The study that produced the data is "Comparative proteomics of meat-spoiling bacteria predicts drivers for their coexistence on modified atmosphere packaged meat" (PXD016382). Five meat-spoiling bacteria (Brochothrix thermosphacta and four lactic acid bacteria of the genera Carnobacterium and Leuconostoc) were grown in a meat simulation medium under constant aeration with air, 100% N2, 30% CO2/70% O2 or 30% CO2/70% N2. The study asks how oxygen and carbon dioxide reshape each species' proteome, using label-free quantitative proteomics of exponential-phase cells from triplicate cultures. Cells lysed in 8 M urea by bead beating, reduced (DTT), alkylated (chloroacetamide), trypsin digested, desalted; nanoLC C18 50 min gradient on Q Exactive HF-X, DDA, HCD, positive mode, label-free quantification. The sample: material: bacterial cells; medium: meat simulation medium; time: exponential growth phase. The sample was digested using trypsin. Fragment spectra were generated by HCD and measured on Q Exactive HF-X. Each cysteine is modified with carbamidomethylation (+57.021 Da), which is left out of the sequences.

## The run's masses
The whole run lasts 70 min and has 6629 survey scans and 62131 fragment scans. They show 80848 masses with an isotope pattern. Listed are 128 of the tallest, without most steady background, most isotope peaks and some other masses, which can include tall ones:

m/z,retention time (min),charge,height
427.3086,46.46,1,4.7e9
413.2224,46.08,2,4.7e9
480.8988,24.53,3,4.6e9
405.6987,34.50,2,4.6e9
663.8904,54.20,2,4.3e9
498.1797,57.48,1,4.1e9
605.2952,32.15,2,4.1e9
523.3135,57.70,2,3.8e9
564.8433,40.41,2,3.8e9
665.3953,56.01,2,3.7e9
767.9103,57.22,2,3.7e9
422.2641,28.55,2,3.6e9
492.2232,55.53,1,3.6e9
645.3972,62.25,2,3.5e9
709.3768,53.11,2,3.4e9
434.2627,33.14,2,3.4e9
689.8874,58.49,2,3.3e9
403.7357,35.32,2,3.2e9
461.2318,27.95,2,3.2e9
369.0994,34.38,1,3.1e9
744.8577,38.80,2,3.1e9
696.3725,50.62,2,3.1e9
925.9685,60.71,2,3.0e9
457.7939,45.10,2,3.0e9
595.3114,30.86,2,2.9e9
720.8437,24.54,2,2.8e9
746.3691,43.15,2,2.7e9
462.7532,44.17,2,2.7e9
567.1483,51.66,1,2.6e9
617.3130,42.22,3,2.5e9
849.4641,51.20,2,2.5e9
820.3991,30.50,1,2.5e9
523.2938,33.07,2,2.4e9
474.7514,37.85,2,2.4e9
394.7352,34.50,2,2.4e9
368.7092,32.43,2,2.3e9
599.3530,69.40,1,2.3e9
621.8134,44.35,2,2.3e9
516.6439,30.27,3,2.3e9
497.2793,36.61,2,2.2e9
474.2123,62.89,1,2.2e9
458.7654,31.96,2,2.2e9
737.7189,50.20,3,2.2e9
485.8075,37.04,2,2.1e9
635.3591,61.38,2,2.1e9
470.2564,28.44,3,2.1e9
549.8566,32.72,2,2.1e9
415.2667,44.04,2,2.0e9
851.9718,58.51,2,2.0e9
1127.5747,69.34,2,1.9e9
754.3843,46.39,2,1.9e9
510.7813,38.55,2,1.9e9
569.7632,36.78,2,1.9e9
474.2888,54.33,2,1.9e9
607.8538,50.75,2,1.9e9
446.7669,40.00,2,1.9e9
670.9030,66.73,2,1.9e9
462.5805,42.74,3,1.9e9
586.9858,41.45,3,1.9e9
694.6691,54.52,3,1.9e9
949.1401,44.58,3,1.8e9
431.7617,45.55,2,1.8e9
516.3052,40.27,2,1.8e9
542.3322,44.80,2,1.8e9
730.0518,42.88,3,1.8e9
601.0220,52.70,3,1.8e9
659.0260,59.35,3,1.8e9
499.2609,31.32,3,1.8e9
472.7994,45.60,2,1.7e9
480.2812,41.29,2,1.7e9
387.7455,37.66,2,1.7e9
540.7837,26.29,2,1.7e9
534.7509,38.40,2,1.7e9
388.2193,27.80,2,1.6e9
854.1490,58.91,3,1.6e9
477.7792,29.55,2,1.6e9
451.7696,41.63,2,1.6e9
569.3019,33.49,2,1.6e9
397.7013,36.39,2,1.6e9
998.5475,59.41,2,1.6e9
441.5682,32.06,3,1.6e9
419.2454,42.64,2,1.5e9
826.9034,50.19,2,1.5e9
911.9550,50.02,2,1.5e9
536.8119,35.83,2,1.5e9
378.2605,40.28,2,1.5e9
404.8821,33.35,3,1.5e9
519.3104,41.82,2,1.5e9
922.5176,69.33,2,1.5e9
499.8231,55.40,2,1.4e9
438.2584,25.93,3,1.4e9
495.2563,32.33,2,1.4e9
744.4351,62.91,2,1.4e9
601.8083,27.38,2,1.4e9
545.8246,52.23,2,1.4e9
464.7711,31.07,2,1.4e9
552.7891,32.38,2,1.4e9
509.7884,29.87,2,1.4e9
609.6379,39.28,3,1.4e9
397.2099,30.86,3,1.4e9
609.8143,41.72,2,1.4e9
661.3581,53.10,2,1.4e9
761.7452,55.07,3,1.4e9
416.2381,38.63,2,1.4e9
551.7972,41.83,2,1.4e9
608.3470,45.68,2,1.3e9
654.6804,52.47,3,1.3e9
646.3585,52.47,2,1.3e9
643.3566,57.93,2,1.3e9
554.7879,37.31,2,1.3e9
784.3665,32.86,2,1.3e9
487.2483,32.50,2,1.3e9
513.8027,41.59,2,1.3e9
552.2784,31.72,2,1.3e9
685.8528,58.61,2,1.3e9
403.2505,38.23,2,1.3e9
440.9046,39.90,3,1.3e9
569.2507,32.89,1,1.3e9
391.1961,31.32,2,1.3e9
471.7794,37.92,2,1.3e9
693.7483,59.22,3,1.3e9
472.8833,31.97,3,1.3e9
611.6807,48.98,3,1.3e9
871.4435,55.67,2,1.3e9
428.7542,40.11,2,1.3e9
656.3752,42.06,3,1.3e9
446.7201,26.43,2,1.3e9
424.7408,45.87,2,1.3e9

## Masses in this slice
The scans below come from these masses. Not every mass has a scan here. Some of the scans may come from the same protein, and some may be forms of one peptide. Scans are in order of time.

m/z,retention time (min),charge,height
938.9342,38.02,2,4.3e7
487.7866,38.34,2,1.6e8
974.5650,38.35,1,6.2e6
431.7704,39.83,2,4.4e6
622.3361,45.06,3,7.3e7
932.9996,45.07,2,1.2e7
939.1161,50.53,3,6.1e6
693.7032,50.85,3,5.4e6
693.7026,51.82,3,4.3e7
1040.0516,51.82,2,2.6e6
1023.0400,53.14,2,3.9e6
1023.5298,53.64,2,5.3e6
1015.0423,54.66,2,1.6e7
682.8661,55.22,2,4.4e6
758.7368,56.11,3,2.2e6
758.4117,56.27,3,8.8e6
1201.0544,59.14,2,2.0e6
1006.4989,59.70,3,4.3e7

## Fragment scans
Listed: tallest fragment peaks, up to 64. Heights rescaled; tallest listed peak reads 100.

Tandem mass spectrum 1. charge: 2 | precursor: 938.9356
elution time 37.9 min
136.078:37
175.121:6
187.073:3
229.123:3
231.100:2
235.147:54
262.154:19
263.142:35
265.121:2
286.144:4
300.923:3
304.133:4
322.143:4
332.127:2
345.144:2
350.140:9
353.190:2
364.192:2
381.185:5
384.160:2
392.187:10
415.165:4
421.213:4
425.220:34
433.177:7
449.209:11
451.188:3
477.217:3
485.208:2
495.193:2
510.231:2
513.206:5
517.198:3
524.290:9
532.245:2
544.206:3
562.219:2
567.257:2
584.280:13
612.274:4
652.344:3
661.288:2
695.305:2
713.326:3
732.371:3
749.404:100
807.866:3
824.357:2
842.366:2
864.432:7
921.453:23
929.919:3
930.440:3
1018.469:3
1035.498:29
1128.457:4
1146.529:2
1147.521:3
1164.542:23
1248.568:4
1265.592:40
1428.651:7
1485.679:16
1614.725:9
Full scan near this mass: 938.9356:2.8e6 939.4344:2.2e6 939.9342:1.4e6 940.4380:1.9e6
Peptide call: YVEGYTENGDPQVYSR
Posterior probability: 99%
From: Tagatose 1,6-diphosphate aldolase (lacD, A0AAW9JLI2)
Peaks accounted for:
749.40: y6
235.15: a2
1265.59: y11
136.08: imm. Y
263.14: b2
425.22: y3
1035.50: y9
921.45: y8
1164.54: y10
262.15: y2
1485.68: y13
584.28: a5
449.21: b4
392.19: b3
524.29: y4
350.14: EGY internal
1614.73: y14
864.43: y7
1428.65: y12
175.12: y1
612.27: b5
322.14: GYT internal
1128.46: b10
304.13: GYT-H2O internal
286.14: VEG internal
1248.57: y11-NH3
421.21: a4
229.12: VE internal
713.33: b6
451.19: EGYT internal
732.37: y6-NH3
1147.52: y10-NH3
187.07: EG internal
652.34: y5
929.92: p-H2O++
1018.47: y9-NH3
807.87: y14++
824.36: b7-H2O
364.19: a3
842.37: b7
265.12: YT internal
345.14: TEN internal
1146.53: y10-H2O
231.10: TE internal
332.13: EGY-H2O internal

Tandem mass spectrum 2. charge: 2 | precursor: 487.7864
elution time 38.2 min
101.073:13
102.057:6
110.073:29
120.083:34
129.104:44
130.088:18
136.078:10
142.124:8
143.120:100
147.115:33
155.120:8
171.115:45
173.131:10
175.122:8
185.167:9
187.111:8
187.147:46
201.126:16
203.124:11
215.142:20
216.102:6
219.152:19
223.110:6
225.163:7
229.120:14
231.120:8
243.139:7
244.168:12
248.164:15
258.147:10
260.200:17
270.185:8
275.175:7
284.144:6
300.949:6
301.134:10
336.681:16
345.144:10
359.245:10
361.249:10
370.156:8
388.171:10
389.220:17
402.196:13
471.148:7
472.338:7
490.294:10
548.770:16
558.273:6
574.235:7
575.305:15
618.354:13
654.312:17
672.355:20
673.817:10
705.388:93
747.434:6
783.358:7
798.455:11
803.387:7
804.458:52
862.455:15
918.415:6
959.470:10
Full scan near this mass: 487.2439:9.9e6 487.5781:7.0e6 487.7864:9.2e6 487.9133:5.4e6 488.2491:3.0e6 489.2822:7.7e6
Peptide call: GLVSQELTK
Posterior probability: 99%
From: Tagatose 1,6-diphosphate aldolase (lacD, A0AAW9JLI2)
Peaks accounted for:
143.12: a2
705.39: y6
804.46: y7
171.12: b2
129.10: y1-H2O
147.12: y1
130.09: y1-NH3
248.16: y2
618.35: y5
101.07: imm. Q
345.14: SQE internal
490.29: y4
361.25: y3
270.19: b3
102.06: imm. E
Looks chimeric with: LSYHGETPWNQK (3+, m/z 487.25): b2 201.13, y2 275.18, y3 389.22, b5 558.27, y4 575.31, y5 672.36, y8 959.47

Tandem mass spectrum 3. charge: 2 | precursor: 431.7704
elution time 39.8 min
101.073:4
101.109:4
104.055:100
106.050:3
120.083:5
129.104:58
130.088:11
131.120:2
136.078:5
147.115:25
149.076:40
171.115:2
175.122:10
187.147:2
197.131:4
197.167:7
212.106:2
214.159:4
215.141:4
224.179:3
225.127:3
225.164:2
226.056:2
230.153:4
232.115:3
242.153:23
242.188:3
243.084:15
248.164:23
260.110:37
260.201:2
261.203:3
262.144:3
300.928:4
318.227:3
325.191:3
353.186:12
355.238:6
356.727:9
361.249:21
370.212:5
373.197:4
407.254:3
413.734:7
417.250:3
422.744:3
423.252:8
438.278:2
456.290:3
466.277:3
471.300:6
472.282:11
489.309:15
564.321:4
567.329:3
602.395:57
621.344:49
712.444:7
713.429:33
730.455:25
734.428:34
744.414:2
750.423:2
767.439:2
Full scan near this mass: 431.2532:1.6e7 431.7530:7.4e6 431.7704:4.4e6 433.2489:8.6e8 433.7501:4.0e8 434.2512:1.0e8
Peptide call: KLGFLER
Posterior probability: 90%
From: Tagatose 1,6-diphosphate aldolase (lacD, A0AAW9JLI2)
Peaks accounted for:
621.34: y5
734.43: y6
175.12: y1
423.25: p-NH3++
120.08: imm. F
101.11: a1
564.32: y4
224.18: b2-H2O
417.25: y3
242.19: b2
225.16: b2-NH3
Looks chimeric with: MQIQLTK (2+, m/z 431.26): y1 147.12, y2 248.16, b2 260.11, y3 361.25, b3 373.20, y4 489.31, y5 602.40, y6 730.46

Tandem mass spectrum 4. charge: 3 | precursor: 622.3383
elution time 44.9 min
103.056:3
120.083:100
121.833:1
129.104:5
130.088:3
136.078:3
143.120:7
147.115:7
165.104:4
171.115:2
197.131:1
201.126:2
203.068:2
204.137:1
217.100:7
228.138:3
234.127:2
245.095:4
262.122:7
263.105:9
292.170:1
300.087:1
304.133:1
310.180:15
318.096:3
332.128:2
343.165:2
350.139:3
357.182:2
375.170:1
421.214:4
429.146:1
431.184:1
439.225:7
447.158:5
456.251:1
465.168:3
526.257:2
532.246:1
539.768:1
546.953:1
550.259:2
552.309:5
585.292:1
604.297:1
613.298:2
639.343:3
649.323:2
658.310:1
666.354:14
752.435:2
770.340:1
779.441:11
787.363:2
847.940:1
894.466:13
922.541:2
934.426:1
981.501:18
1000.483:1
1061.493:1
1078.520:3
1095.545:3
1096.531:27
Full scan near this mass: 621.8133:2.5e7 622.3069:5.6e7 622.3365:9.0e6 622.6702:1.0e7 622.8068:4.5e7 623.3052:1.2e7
Peptide call: GISDKNEQAGLILSYEK
Posterior probability: 85%
Other possibilities: GISDKNEQAGLILSEYK, 5%
The peaks leave doubt about the order of one residue pair.
From: Tagatose 1,6-diphosphate aldolase (lacD, A0AAW9JLI2)
Fragments explained for the first candidate:
143.12: a2
439.23: y3
147.12: y1
129.10: y1-H2O
421.21: y3-H2O
130.09: y1-NH3
136.08: imm. Y
639.34: y5
171.12: b2
526.26: y4
752.44: y6
922.54: y8
847.94: y15++
1000.48: b10
Looks chimeric with: FNSDINLEYK (2+, m/z 621.81): b2 262.12, y2 310.18, y4 552.31, y5 666.35, y6 779.44, y7 894.47, y8 981.50, y9 1095.55

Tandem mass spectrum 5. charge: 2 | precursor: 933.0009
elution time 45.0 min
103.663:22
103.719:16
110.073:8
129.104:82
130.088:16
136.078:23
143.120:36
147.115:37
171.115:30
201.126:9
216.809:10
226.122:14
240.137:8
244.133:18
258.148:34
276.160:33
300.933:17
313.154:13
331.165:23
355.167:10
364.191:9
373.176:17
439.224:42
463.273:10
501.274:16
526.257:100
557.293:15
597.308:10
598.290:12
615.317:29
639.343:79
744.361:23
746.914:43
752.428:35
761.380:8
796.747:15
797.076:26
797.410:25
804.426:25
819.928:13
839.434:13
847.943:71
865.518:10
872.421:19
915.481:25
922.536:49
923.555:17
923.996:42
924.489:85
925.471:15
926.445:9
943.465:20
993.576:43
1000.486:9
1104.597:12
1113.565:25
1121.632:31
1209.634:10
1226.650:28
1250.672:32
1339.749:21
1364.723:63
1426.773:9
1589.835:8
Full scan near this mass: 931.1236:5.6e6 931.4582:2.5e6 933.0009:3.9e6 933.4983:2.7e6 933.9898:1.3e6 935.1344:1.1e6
Same neutral mass as scan 4, in a different charge state and at about the same time. Recurring here: scan 4's b10, y1, y3, y4, y5, y6, y8 and y15++.
Peptide call: GISDKNEQAGLILSYEK
Posterior probability: 99%
From: Tagatose 1,6-diphosphate aldolase (lacD, A0AAW9JLI2)
Peaks accounted for:
526.26: y4
924.49: p-NH3++
129.10: y1-H2O
639.34: y5
847.94: y15++
1364.72: y12
922.54: y8
993.58: y9
746.91: y13++
924.00: p-H2O++
439.22: y3
147.12: y1
143.12: a2
752.43: y6
258.15: b3
276.16: y2
1250.67: y11
1121.63: y10
171.12: b2
615.32: b6
1226.65: b12
804.43: y14++
1113.57: b11
331.17: SDK internal
136.08: imm. Y
744.36: b7
1339.75: b13
943.47: b9
872.42: b8
244.13: DK internal
373.18: b4
501.27: b5
130.09: y1-NH3
313.15: SDK-H2O internal
839.43: y15-NH3++
598.29: b6-NH3
1209.63: b12-NH3
355.17: b4-H2O
865.52: y7
597.31: b6-H2O
364.19: LSY internal
1000.49: b10
1426.77: b14
201.13: IS internal
1589.84: b15
240.14: b3-H2O

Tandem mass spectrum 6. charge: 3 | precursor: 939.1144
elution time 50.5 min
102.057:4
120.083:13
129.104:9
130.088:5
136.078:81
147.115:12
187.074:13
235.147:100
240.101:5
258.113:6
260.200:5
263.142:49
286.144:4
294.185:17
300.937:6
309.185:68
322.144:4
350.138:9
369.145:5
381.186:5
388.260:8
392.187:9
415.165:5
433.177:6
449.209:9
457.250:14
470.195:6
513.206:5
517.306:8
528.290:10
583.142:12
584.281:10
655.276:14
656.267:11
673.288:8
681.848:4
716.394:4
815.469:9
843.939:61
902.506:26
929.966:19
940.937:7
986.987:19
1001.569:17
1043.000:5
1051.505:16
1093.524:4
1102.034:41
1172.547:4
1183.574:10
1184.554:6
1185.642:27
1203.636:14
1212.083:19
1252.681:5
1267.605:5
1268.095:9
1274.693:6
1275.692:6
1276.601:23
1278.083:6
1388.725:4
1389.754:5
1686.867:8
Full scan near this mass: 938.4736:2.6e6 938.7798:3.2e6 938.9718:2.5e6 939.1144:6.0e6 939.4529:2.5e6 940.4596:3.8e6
Peptide call: YVEGYTENGDPQVYSRDEALAYFK isolated at M+1
Posterior probability: 99%
From: Tagatose 1,6-diphosphate aldolase (lacD, A0AAW9JLI2)
Peaks accounted for:
235.15: a2
136.08: imm. Y
843.94: y14++
263.14: b2
1102.03: y19++
1276.60: y22++
986.99: y17++
1212.08: y21++
929.97: y16++
294.19: y2
1051.51: y18++
457.25: y3
187.07: EG internal
120.08: imm. F
147.12: y1
528.29: y4
1183.57: y20++
392.19: b3
449.21: b4
129.10: y1-H2O
350.14: EGY internal
1268.10: y22-NH3++
1686.87: y14
1043.00: y18-NH3++
1267.61: y22-H2O++
130.09: y1-NH3
681.85: y11++
102.06: imm. E
322.14: GYT internal
1093.52: y19-NH3++
286.14: VEG internal

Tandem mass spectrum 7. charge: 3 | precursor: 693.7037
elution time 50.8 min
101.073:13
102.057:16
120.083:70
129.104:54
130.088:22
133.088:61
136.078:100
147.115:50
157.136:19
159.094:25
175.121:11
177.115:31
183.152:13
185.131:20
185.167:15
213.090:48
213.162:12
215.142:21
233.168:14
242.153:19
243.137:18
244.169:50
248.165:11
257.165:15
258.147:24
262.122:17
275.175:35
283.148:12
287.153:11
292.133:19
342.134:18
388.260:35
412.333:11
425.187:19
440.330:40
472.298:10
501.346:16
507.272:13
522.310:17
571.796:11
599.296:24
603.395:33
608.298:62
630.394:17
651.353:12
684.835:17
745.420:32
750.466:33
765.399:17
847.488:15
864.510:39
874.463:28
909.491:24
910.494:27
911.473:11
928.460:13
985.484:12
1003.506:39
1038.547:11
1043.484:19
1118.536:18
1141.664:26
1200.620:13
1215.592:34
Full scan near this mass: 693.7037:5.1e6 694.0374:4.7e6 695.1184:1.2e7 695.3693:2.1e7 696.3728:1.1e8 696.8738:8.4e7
Peptide call: KVLVYFNPDEEDEIIQK
Posterior probability: 99%
From: Tagatose 1,6-diphosphate aldolase (lacD, A0AAW9JLI2)
Peaks accounted for:
136.08: imm. Y
120.08: imm. F
608.30: y10++
129.10: y1-H2O
147.12: y1
213.09: PD internal
440.33: b4
1003.51: y8
864.51: b7
388.26: y3
275.18: y2
1215.59: y10
603.40: b5
750.47: b6
745.42: y6
874.46: y7
599.30: y10-H2O++
258.15: y2-NH3
130.09: y1-NH3
215.14: EI-CO internal
242.15: IQ internal
425.19: YFN internal
243.14: EI internal
1118.54: y9
342.13: PDE internal
262.12: FN internal
630.39: y5
102.06: imm. E
501.35: y4
185.17: VL-CO internal
257.17: y2-H2O
847.49: b7-NH3
101.07: imm. Q
213.16: VL internal
412.33: a4

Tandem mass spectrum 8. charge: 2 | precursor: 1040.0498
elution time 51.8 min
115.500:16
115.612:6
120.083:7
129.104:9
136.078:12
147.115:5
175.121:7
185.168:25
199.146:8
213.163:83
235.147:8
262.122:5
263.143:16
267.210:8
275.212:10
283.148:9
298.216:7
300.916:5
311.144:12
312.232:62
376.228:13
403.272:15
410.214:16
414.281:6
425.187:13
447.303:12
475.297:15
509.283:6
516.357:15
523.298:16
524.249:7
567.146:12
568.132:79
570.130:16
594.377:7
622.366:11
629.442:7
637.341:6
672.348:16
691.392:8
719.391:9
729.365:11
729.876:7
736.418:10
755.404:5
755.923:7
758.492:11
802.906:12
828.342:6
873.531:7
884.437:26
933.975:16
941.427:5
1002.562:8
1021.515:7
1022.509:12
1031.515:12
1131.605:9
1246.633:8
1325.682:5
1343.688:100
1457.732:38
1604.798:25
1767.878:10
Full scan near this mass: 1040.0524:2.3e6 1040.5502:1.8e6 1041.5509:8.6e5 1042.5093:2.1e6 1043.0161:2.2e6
Peptide call: VLVYFNPDEEDEIIQKK
Posterior probability: 99%
From: Tagatose 1,6-diphosphate aldolase (lacD, A0AAW9JLI2)
Peaks accounted for:
1343.69: y11
213.16: b2
312.23: b3
1457.73: y12
884.44: y14++
1604.80: y13
185.17: a2
523.30: LVYF internal
410.21: VYF internal
263.14: VY internal
672.35: y11++
933.98: y15++
516.36: y4
475.30: b4
403.27: y3
425.19: YFN internal
376.23: LVY internal
802.91: y13++
136.08: imm. Y
311.14: YF internal
447.30: a4
758.49: y6
622.37: b5
729.37: y12++
1767.88: y14
736.42: b6
275.21: y2
1131.61: y9
719.39: b6-NH3
129.10: y1-H2O
283.15: YF-CO internal
235.15: VY-CO internal
1002.56: y8
1246.63: y10
120.08: imm. F
594.38: a5
629.44: y5
262.12: FN internal
1325.68: y11-H2O
147.12: y1

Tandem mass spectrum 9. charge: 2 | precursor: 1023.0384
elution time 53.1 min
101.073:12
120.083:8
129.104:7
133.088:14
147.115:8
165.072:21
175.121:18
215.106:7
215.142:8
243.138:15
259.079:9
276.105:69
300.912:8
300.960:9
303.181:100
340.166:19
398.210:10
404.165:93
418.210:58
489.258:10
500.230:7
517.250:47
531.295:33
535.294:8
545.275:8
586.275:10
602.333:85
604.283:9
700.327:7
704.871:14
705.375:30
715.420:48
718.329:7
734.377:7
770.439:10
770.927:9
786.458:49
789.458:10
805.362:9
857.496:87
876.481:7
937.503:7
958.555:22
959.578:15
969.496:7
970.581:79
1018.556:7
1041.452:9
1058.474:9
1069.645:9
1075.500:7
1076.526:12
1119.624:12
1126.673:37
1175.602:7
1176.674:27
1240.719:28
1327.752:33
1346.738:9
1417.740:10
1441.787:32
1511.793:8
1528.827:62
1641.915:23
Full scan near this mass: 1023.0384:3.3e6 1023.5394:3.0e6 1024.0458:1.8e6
Peptide call: M(ox)QQLSNSNGVIAALAIDQR
Posterior probability: 99%
From: Tagatose 1,6-diphosphate aldolase (lacD, A0AAW9JLI2)
Peaks accounted for:
303.18: y2
404.17: b3
857.50: y8
602.33: y5
970.58: y9
276.11: b2
1528.83: y15
418.21: y3
786.46: y7
715.42: y6
517.25: b4
1126.67: y11
1327.75: y13
531.30: y4
1441.79: y14
1240.72: y12
1641.92: y16
340.17: b3-CH4SO
175.12: y1
101.07: imm. Q
586.28: b5-H2O
489.26: a4
1069.65: y10
604.28: b5
805.36: b7
259.08: b2-NH3
1058.47: b10-NH3
1511.79: y15-NH3
718.33: b6
876.48: y17-H2O++
1075.50: b10

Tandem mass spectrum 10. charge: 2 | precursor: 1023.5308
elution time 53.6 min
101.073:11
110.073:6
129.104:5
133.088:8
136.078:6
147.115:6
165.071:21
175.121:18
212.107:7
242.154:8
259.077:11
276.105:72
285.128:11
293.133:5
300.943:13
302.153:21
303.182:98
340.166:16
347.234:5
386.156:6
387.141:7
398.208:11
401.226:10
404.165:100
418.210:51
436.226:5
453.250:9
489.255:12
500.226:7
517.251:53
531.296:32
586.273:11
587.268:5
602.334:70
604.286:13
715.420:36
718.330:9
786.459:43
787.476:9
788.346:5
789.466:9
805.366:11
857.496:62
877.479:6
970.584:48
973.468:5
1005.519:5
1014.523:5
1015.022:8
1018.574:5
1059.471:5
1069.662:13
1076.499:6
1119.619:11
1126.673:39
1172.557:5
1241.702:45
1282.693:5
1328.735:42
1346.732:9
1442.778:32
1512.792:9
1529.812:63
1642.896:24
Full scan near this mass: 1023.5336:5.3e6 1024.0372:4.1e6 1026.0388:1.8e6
Against scan 9, the neutral mass is about 0.98 Da heavier. The peaks in common include that scan's y3, y4, y5, y6, y7, y8, y9 and y11. Shifted by that mass: that scan's y12 to 1241.70, y13 to 1328.74, y14 to 1442.78, y15 to 1529.81, y16 to 1642.90.
Peptide call: M(ox)QQLSNSN(deam)GVIAALAIDQR
Posterior probability: 99%
From: Tagatose 1,6-diphosphate aldolase (lacD, A0AAW9JLI2)
Peaks accounted for:
404.17: b3
303.18: y2
276.11: b2
602.33: y5
1529.81: y15
857.50: y8
517.25: b4
418.21: y3
970.58: y9
1241.70: y12
786.46: y7
1328.74: y13
1126.67: y11
715.42: y6
1442.78: y14
531.30: y4
1642.90: y16
175.12: y1
340.17: b3-CH4SO
604.29: b5
489.26: a4
805.37: b7
259.08: b2-NH3
101.07: imm. Q
586.27: b5-H2O
1512.79: y15-NH3
453.25: b4-CH4SO
718.33: b6
242.15: QL internal
1015.02: p-NH3++
500.23: b4-NH3
387.14: b3-NH3
212.11: b2-CH4SO
386.16: b3-H2O
1014.52: p-H2O++

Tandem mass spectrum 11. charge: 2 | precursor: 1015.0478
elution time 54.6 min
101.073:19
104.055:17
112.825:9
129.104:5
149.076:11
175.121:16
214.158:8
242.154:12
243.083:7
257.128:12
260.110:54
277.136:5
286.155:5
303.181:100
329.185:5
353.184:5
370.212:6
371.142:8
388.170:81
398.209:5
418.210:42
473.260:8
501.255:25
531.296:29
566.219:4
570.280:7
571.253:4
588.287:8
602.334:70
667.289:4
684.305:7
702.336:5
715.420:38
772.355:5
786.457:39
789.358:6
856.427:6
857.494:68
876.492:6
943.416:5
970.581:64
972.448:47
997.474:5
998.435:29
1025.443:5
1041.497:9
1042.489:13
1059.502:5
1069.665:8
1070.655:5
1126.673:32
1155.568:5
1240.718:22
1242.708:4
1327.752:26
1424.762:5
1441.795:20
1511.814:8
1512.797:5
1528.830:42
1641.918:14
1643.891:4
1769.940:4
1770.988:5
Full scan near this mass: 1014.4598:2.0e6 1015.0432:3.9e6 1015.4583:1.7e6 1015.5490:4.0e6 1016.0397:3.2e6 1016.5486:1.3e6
Relative to scan 9, this peptide measures about 15.98 Da lighter. The peaks in common include that scan's y8, y9, y11, y12, y13, y14, y15 and y16. Moved by the same mass: that scan's b5 to 588.29, b6 to 702.34, b10 to 1059.50.
Peptide call: MQQLSNSNGVIAALAIDQR
Posterior probability: 99%
From: Tagatose 1,6-diphosphate aldolase (lacD, A0AAW9JLI2)
Peaks accounted for:
303.18: y2
388.17: b3
602.33: y5
857.49: y8
970.58: y9
260.11: b2
1528.83: y15
418.21: y3
786.46: y7
715.42: y6
1126.67: y11
531.30: y4
1327.75: y13
501.26: b4
1240.72: y12
1441.80: y14
101.07: imm. Q
104.06: imm. M
175.12: y1
1641.92: y16
257.13: QQ internal
242.15: QL internal
1041.50: b10-H2O
1511.81: y15-NH3
473.26: a4
588.29: b5
214.16: QL-CO internal
371.14: b3-NH3
243.08: b2-NH3
570.28: b5-H2O
876.49: y17-H2O++
370.21: QQL internal
329.19: QLS internal
702.34: b6
1424.76: y14-NH3
1059.50: b10
286.16: y2-NH3
1155.57: b11-NH3

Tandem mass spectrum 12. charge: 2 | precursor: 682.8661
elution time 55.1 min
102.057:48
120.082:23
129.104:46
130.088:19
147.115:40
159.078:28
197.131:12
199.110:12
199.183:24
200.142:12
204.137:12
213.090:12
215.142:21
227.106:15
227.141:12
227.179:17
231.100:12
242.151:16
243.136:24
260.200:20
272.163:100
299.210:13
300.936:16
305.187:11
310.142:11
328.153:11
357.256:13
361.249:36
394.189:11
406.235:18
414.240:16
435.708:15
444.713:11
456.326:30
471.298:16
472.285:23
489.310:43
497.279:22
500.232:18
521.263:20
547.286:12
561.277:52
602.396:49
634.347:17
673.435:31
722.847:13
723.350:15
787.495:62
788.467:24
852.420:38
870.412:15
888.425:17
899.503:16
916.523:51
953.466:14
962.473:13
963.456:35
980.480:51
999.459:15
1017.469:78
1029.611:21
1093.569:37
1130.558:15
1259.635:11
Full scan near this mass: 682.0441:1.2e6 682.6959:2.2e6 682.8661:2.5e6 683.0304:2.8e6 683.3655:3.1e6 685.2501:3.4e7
Peptide call: TGLIQW(diox)LDTTGK
Posterior probability: 90%
From: Tagatose 1,6-diphosphate aldolase (lacD, A0AAW9JLI2)
Peaks accounted for:
272.16: b3
980.48: y8
129.10: y1-H2O
147.12: y1
852.42: y7
1093.57: y9
963.46: y8-NH3
159.08: b2
521.26: y5
130.09: y1-NH3
406.24: y4
634.35: y6
962.47: y8-H2O
547.29: y9++
204.14: y2
305.19: y3

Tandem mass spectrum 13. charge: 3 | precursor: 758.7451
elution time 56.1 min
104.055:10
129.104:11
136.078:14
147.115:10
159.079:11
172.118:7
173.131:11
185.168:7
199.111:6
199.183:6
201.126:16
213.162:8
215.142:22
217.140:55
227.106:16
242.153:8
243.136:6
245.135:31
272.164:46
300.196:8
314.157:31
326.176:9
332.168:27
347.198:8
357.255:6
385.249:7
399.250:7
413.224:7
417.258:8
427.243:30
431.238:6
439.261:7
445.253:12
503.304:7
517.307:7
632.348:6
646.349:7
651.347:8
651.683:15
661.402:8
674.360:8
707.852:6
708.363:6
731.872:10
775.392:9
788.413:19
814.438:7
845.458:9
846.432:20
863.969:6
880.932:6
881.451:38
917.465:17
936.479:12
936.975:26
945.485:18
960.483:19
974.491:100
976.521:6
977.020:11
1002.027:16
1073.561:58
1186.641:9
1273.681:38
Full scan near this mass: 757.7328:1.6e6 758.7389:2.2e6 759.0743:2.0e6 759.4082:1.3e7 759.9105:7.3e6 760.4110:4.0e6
Compared with scan 12, this peptide measures about 909.50 Da heavier. The peaks in common include scan 12's b2 and b3. Moved by the same mass, divided by the ion's charge: scan 12's y9++ to 1002.03 (y17++ here).
Peptide call: TGLIQWLDTTGKN(deam)NVETLNR
Posterior probability: 60%
Other possibilities: TGLIQWLDTTGKNN(deam)VETLNR, 30%
Too few site-determining ions to place the modification firmly.
From: Tagatose 1,6-diphosphate aldolase (lacD, A0AAW9JLI2)
Fragments explained for the first candidate:
272.16: b3
881.45: y15++
936.98: b17++
788.41: y14++
960.48: y8
945.49: y16++
1002.03: y17++
936.48: y16-H2O++
159.08: b2
731.87: y13++
1186.64: b11
845.46: y7
674.36: y12++
503.30: y4
385.25: b4
357.26: a4
632.35: y5

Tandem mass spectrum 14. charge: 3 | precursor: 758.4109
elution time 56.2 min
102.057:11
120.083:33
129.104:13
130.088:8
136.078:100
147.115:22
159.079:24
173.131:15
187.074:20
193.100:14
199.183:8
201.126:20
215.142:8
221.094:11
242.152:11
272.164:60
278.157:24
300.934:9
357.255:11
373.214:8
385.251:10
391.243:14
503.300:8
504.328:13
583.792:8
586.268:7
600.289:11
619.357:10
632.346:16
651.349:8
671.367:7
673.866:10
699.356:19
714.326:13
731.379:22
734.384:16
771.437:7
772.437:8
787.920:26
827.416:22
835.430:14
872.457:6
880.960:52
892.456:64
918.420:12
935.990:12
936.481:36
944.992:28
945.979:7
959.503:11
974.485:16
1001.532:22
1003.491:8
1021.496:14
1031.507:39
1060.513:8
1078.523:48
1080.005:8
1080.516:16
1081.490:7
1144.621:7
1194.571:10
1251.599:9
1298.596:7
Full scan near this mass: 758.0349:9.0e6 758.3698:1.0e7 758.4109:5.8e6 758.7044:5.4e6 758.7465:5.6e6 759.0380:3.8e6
Relative to scan 12, this peptide measures about 908.49 Da heavier. Shared peaks include that scan's b2 and b3. Moved by the same mass, divided by the ion's charge: that scan's y9++ to 1001.53 (y17++ here).
Peptide call: TGLIQWLDTTGKNNVETLNR
Posterior probability: 99%
From: Tagatose 1,6-diphosphate aldolase (lacD, A0AAW9JLI2)
Peaks accounted for:
272.16: b3
880.96: y15++
936.48: b17++
944.99: y16++
787.92: y14++
159.08: b2
731.38: y13++
1001.53: y17++
632.35: y5
935.99: y16-H2O++
959.50: y8
357.26: a4
102.06: imm. E
673.87: y12++
385.25: b4
503.30: y4
1144.62: y10
872.46: y15-NH3++
Looks chimeric with: ISFDHVQFGYGEGTDDLLMK (3+, m/z 758.04): y1 147.12, b2 201.13, y2 278.16, y3 391.24, y4 504.33, b5 600.29, y5 619.36, b6 699.36, y6 734.38, b7 827.42, y7 835.43, y8 892.46, b8 974.49, y9 1021.50, b9 1031.51, y10 1078.52, b10 1194.57, b11 1251.60

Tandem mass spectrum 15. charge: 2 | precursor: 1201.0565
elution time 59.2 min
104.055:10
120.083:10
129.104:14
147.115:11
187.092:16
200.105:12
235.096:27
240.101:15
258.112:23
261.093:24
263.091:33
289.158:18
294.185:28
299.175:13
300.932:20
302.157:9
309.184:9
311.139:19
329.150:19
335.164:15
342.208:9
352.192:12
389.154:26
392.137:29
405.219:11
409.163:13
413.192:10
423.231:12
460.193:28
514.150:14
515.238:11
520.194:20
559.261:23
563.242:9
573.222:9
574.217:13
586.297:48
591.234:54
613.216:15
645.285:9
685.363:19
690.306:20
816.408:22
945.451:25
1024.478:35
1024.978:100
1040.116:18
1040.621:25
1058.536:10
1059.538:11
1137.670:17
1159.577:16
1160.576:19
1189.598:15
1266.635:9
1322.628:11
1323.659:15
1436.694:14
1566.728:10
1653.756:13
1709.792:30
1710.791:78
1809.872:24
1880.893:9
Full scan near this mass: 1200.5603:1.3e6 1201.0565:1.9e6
Peptide call: MMEQAVGSEN(deam)YTIEMVYEFK isolated at M+1
Posterior probability: 80%
Other possibilities: MMEQAVGSENYTIEMVYEFK isolated at M+2, 10%
The 1 Da shift has two readings: isotope or deamidation.
From: Tagatose 1,6-diphosphate aldolase (lacD, A0AAW9JLI2)
Fragments explained for the first candidate:
1710.79: y14
591.23: b5
586.30: y4
263.09: b2
392.14: b3
460.19: MEQA internal
294.19: y2
235.10: a2
389.15: MEQ internal
945.45: y7
1809.87: y15
816.41: y6
690.31: b6
520.19: b4
685.36: y5
1160.58: y9 isotope
311.14: EQA-H2O internal
329.15: EQA internal
1159.58: y9
129.10: y1-H2O
1653.76: y13
574.22: b5-NH3
299.18: QAV internal
423.23: y3
405.22: y3-H2O
1059.54: y8 isotope
1322.63: y10
147.12: y1
1566.73: y12
1058.54: y8
104.06: imm. M
120.08: imm. F
573.22: b5-H2O
563.24: a5
1880.89: y16

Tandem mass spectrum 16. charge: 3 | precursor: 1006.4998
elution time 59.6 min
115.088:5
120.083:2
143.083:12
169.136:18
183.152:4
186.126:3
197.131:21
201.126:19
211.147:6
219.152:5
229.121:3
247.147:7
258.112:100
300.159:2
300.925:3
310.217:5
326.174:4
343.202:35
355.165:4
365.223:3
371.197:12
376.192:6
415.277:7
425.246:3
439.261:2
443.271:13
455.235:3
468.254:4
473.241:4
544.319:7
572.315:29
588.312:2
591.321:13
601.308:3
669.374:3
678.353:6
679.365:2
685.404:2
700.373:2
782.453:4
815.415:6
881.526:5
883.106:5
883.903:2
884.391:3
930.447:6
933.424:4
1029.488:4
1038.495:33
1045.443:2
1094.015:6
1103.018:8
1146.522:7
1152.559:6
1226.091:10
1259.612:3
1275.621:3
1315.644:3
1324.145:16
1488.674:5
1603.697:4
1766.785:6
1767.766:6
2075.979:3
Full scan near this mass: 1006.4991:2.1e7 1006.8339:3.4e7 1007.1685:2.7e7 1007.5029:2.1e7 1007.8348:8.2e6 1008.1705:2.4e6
Peptide call: AADIPVFVEPIVYDNDITDDHSPEFAK
Posterior probability: 99%
From: Tagatose 1,6-diphosphate aldolase (lacD, A0AAW9JLI2)
Peaks accounted for:
258.11: b3
343.20: a4
1038.50: y18++
572.32: PVFVE internal
197.13: PV internal
201.13: y2-NH3
169.14: PV-CO internal
1324.15: y23++
443.27: PVFV internal
591.32: y5
371.20: b4
143.08: b2
1226.09: y21++
1103.02: y19++
1146.52: y10
247.15: VF internal
1094.02: y19-H2O++
678.35: y6
1766.79: y15
1152.56: y20++
930.45: y8
815.42: y7
376.19: FVE internal
211.15: IP internal
310.22: IPV internal
115.09: a2
1488.67: y13
219.15: VF-CO internal
1603.70: y14
1029.49: y18-H2O++
933.42: y16++
326.17: DIP internal
183.15: IP-CO internal
468.25: b5
365.22: y3
1259.61: y11
2075.98: y18
1315.64: y23-NH3++
229.12: DI internal
1275.62: y22++
425.25: DIPV internal
669.37: PVFVEP internal
588.31: PIVYD internal
439.26: VEPI internal
120.08: imm. F
300.16: ADI internal

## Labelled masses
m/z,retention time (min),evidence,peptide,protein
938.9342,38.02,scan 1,YVEGYTENGDPQVYSR,lacD
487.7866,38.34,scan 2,GLVSQELTK,lacD
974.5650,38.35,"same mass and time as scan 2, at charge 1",GLVSQELTK,lacD
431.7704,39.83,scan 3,KLGFLER,lacD
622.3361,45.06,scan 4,GISDKNEQAGLILSYEK,lacD
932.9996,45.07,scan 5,GISDKNEQAGLILSYEK,lacD
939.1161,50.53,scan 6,YVEGYTENGDPQVYSRDEALAYFK isolated at M+1,lacD
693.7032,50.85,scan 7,KVLVYFNPDEEDEIIQK,lacD
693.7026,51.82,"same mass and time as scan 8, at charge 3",VLVYFNPDEEDEIIQKK,lacD
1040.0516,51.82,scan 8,VLVYFNPDEEDEIIQKK,lacD
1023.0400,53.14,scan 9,M(ox)QQLSNSNGVIAALAIDQR,lacD
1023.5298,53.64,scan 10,M(ox)QQLSNSN(deam)GVIAALAIDQR,lacD
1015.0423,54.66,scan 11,MQQLSNSNGVIAALAIDQR,lacD
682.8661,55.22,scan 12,TGLIQW(diox)LDTTGK,lacD
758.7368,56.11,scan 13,TGLIQWLDTTGKN(deam)NVETLNR (site uncertain),lacD
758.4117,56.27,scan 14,TGLIQWLDTTGKNNVETLNR,lacD
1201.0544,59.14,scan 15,MMEQAVGSEN(deam)YTIEMVYEFK isolated at M+1 (uncertain),lacD
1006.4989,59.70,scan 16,AADIPVFVEPIVYDNDITDDHSPEFAK,lacD

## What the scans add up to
- Scans 1, 2, 3, 4, 5, 6, 7, 8, 9, 10, 11, 12, 13, 14, 15 and 16: 12 peptides of Tagatose 1,6-diphosphate aldolase (lacD, A0AAW9JLI2). These scans cover residues 14-32, 38-66, 81-97, 129-152, 159-185, 218-241 and 300-319 of its 347 residues.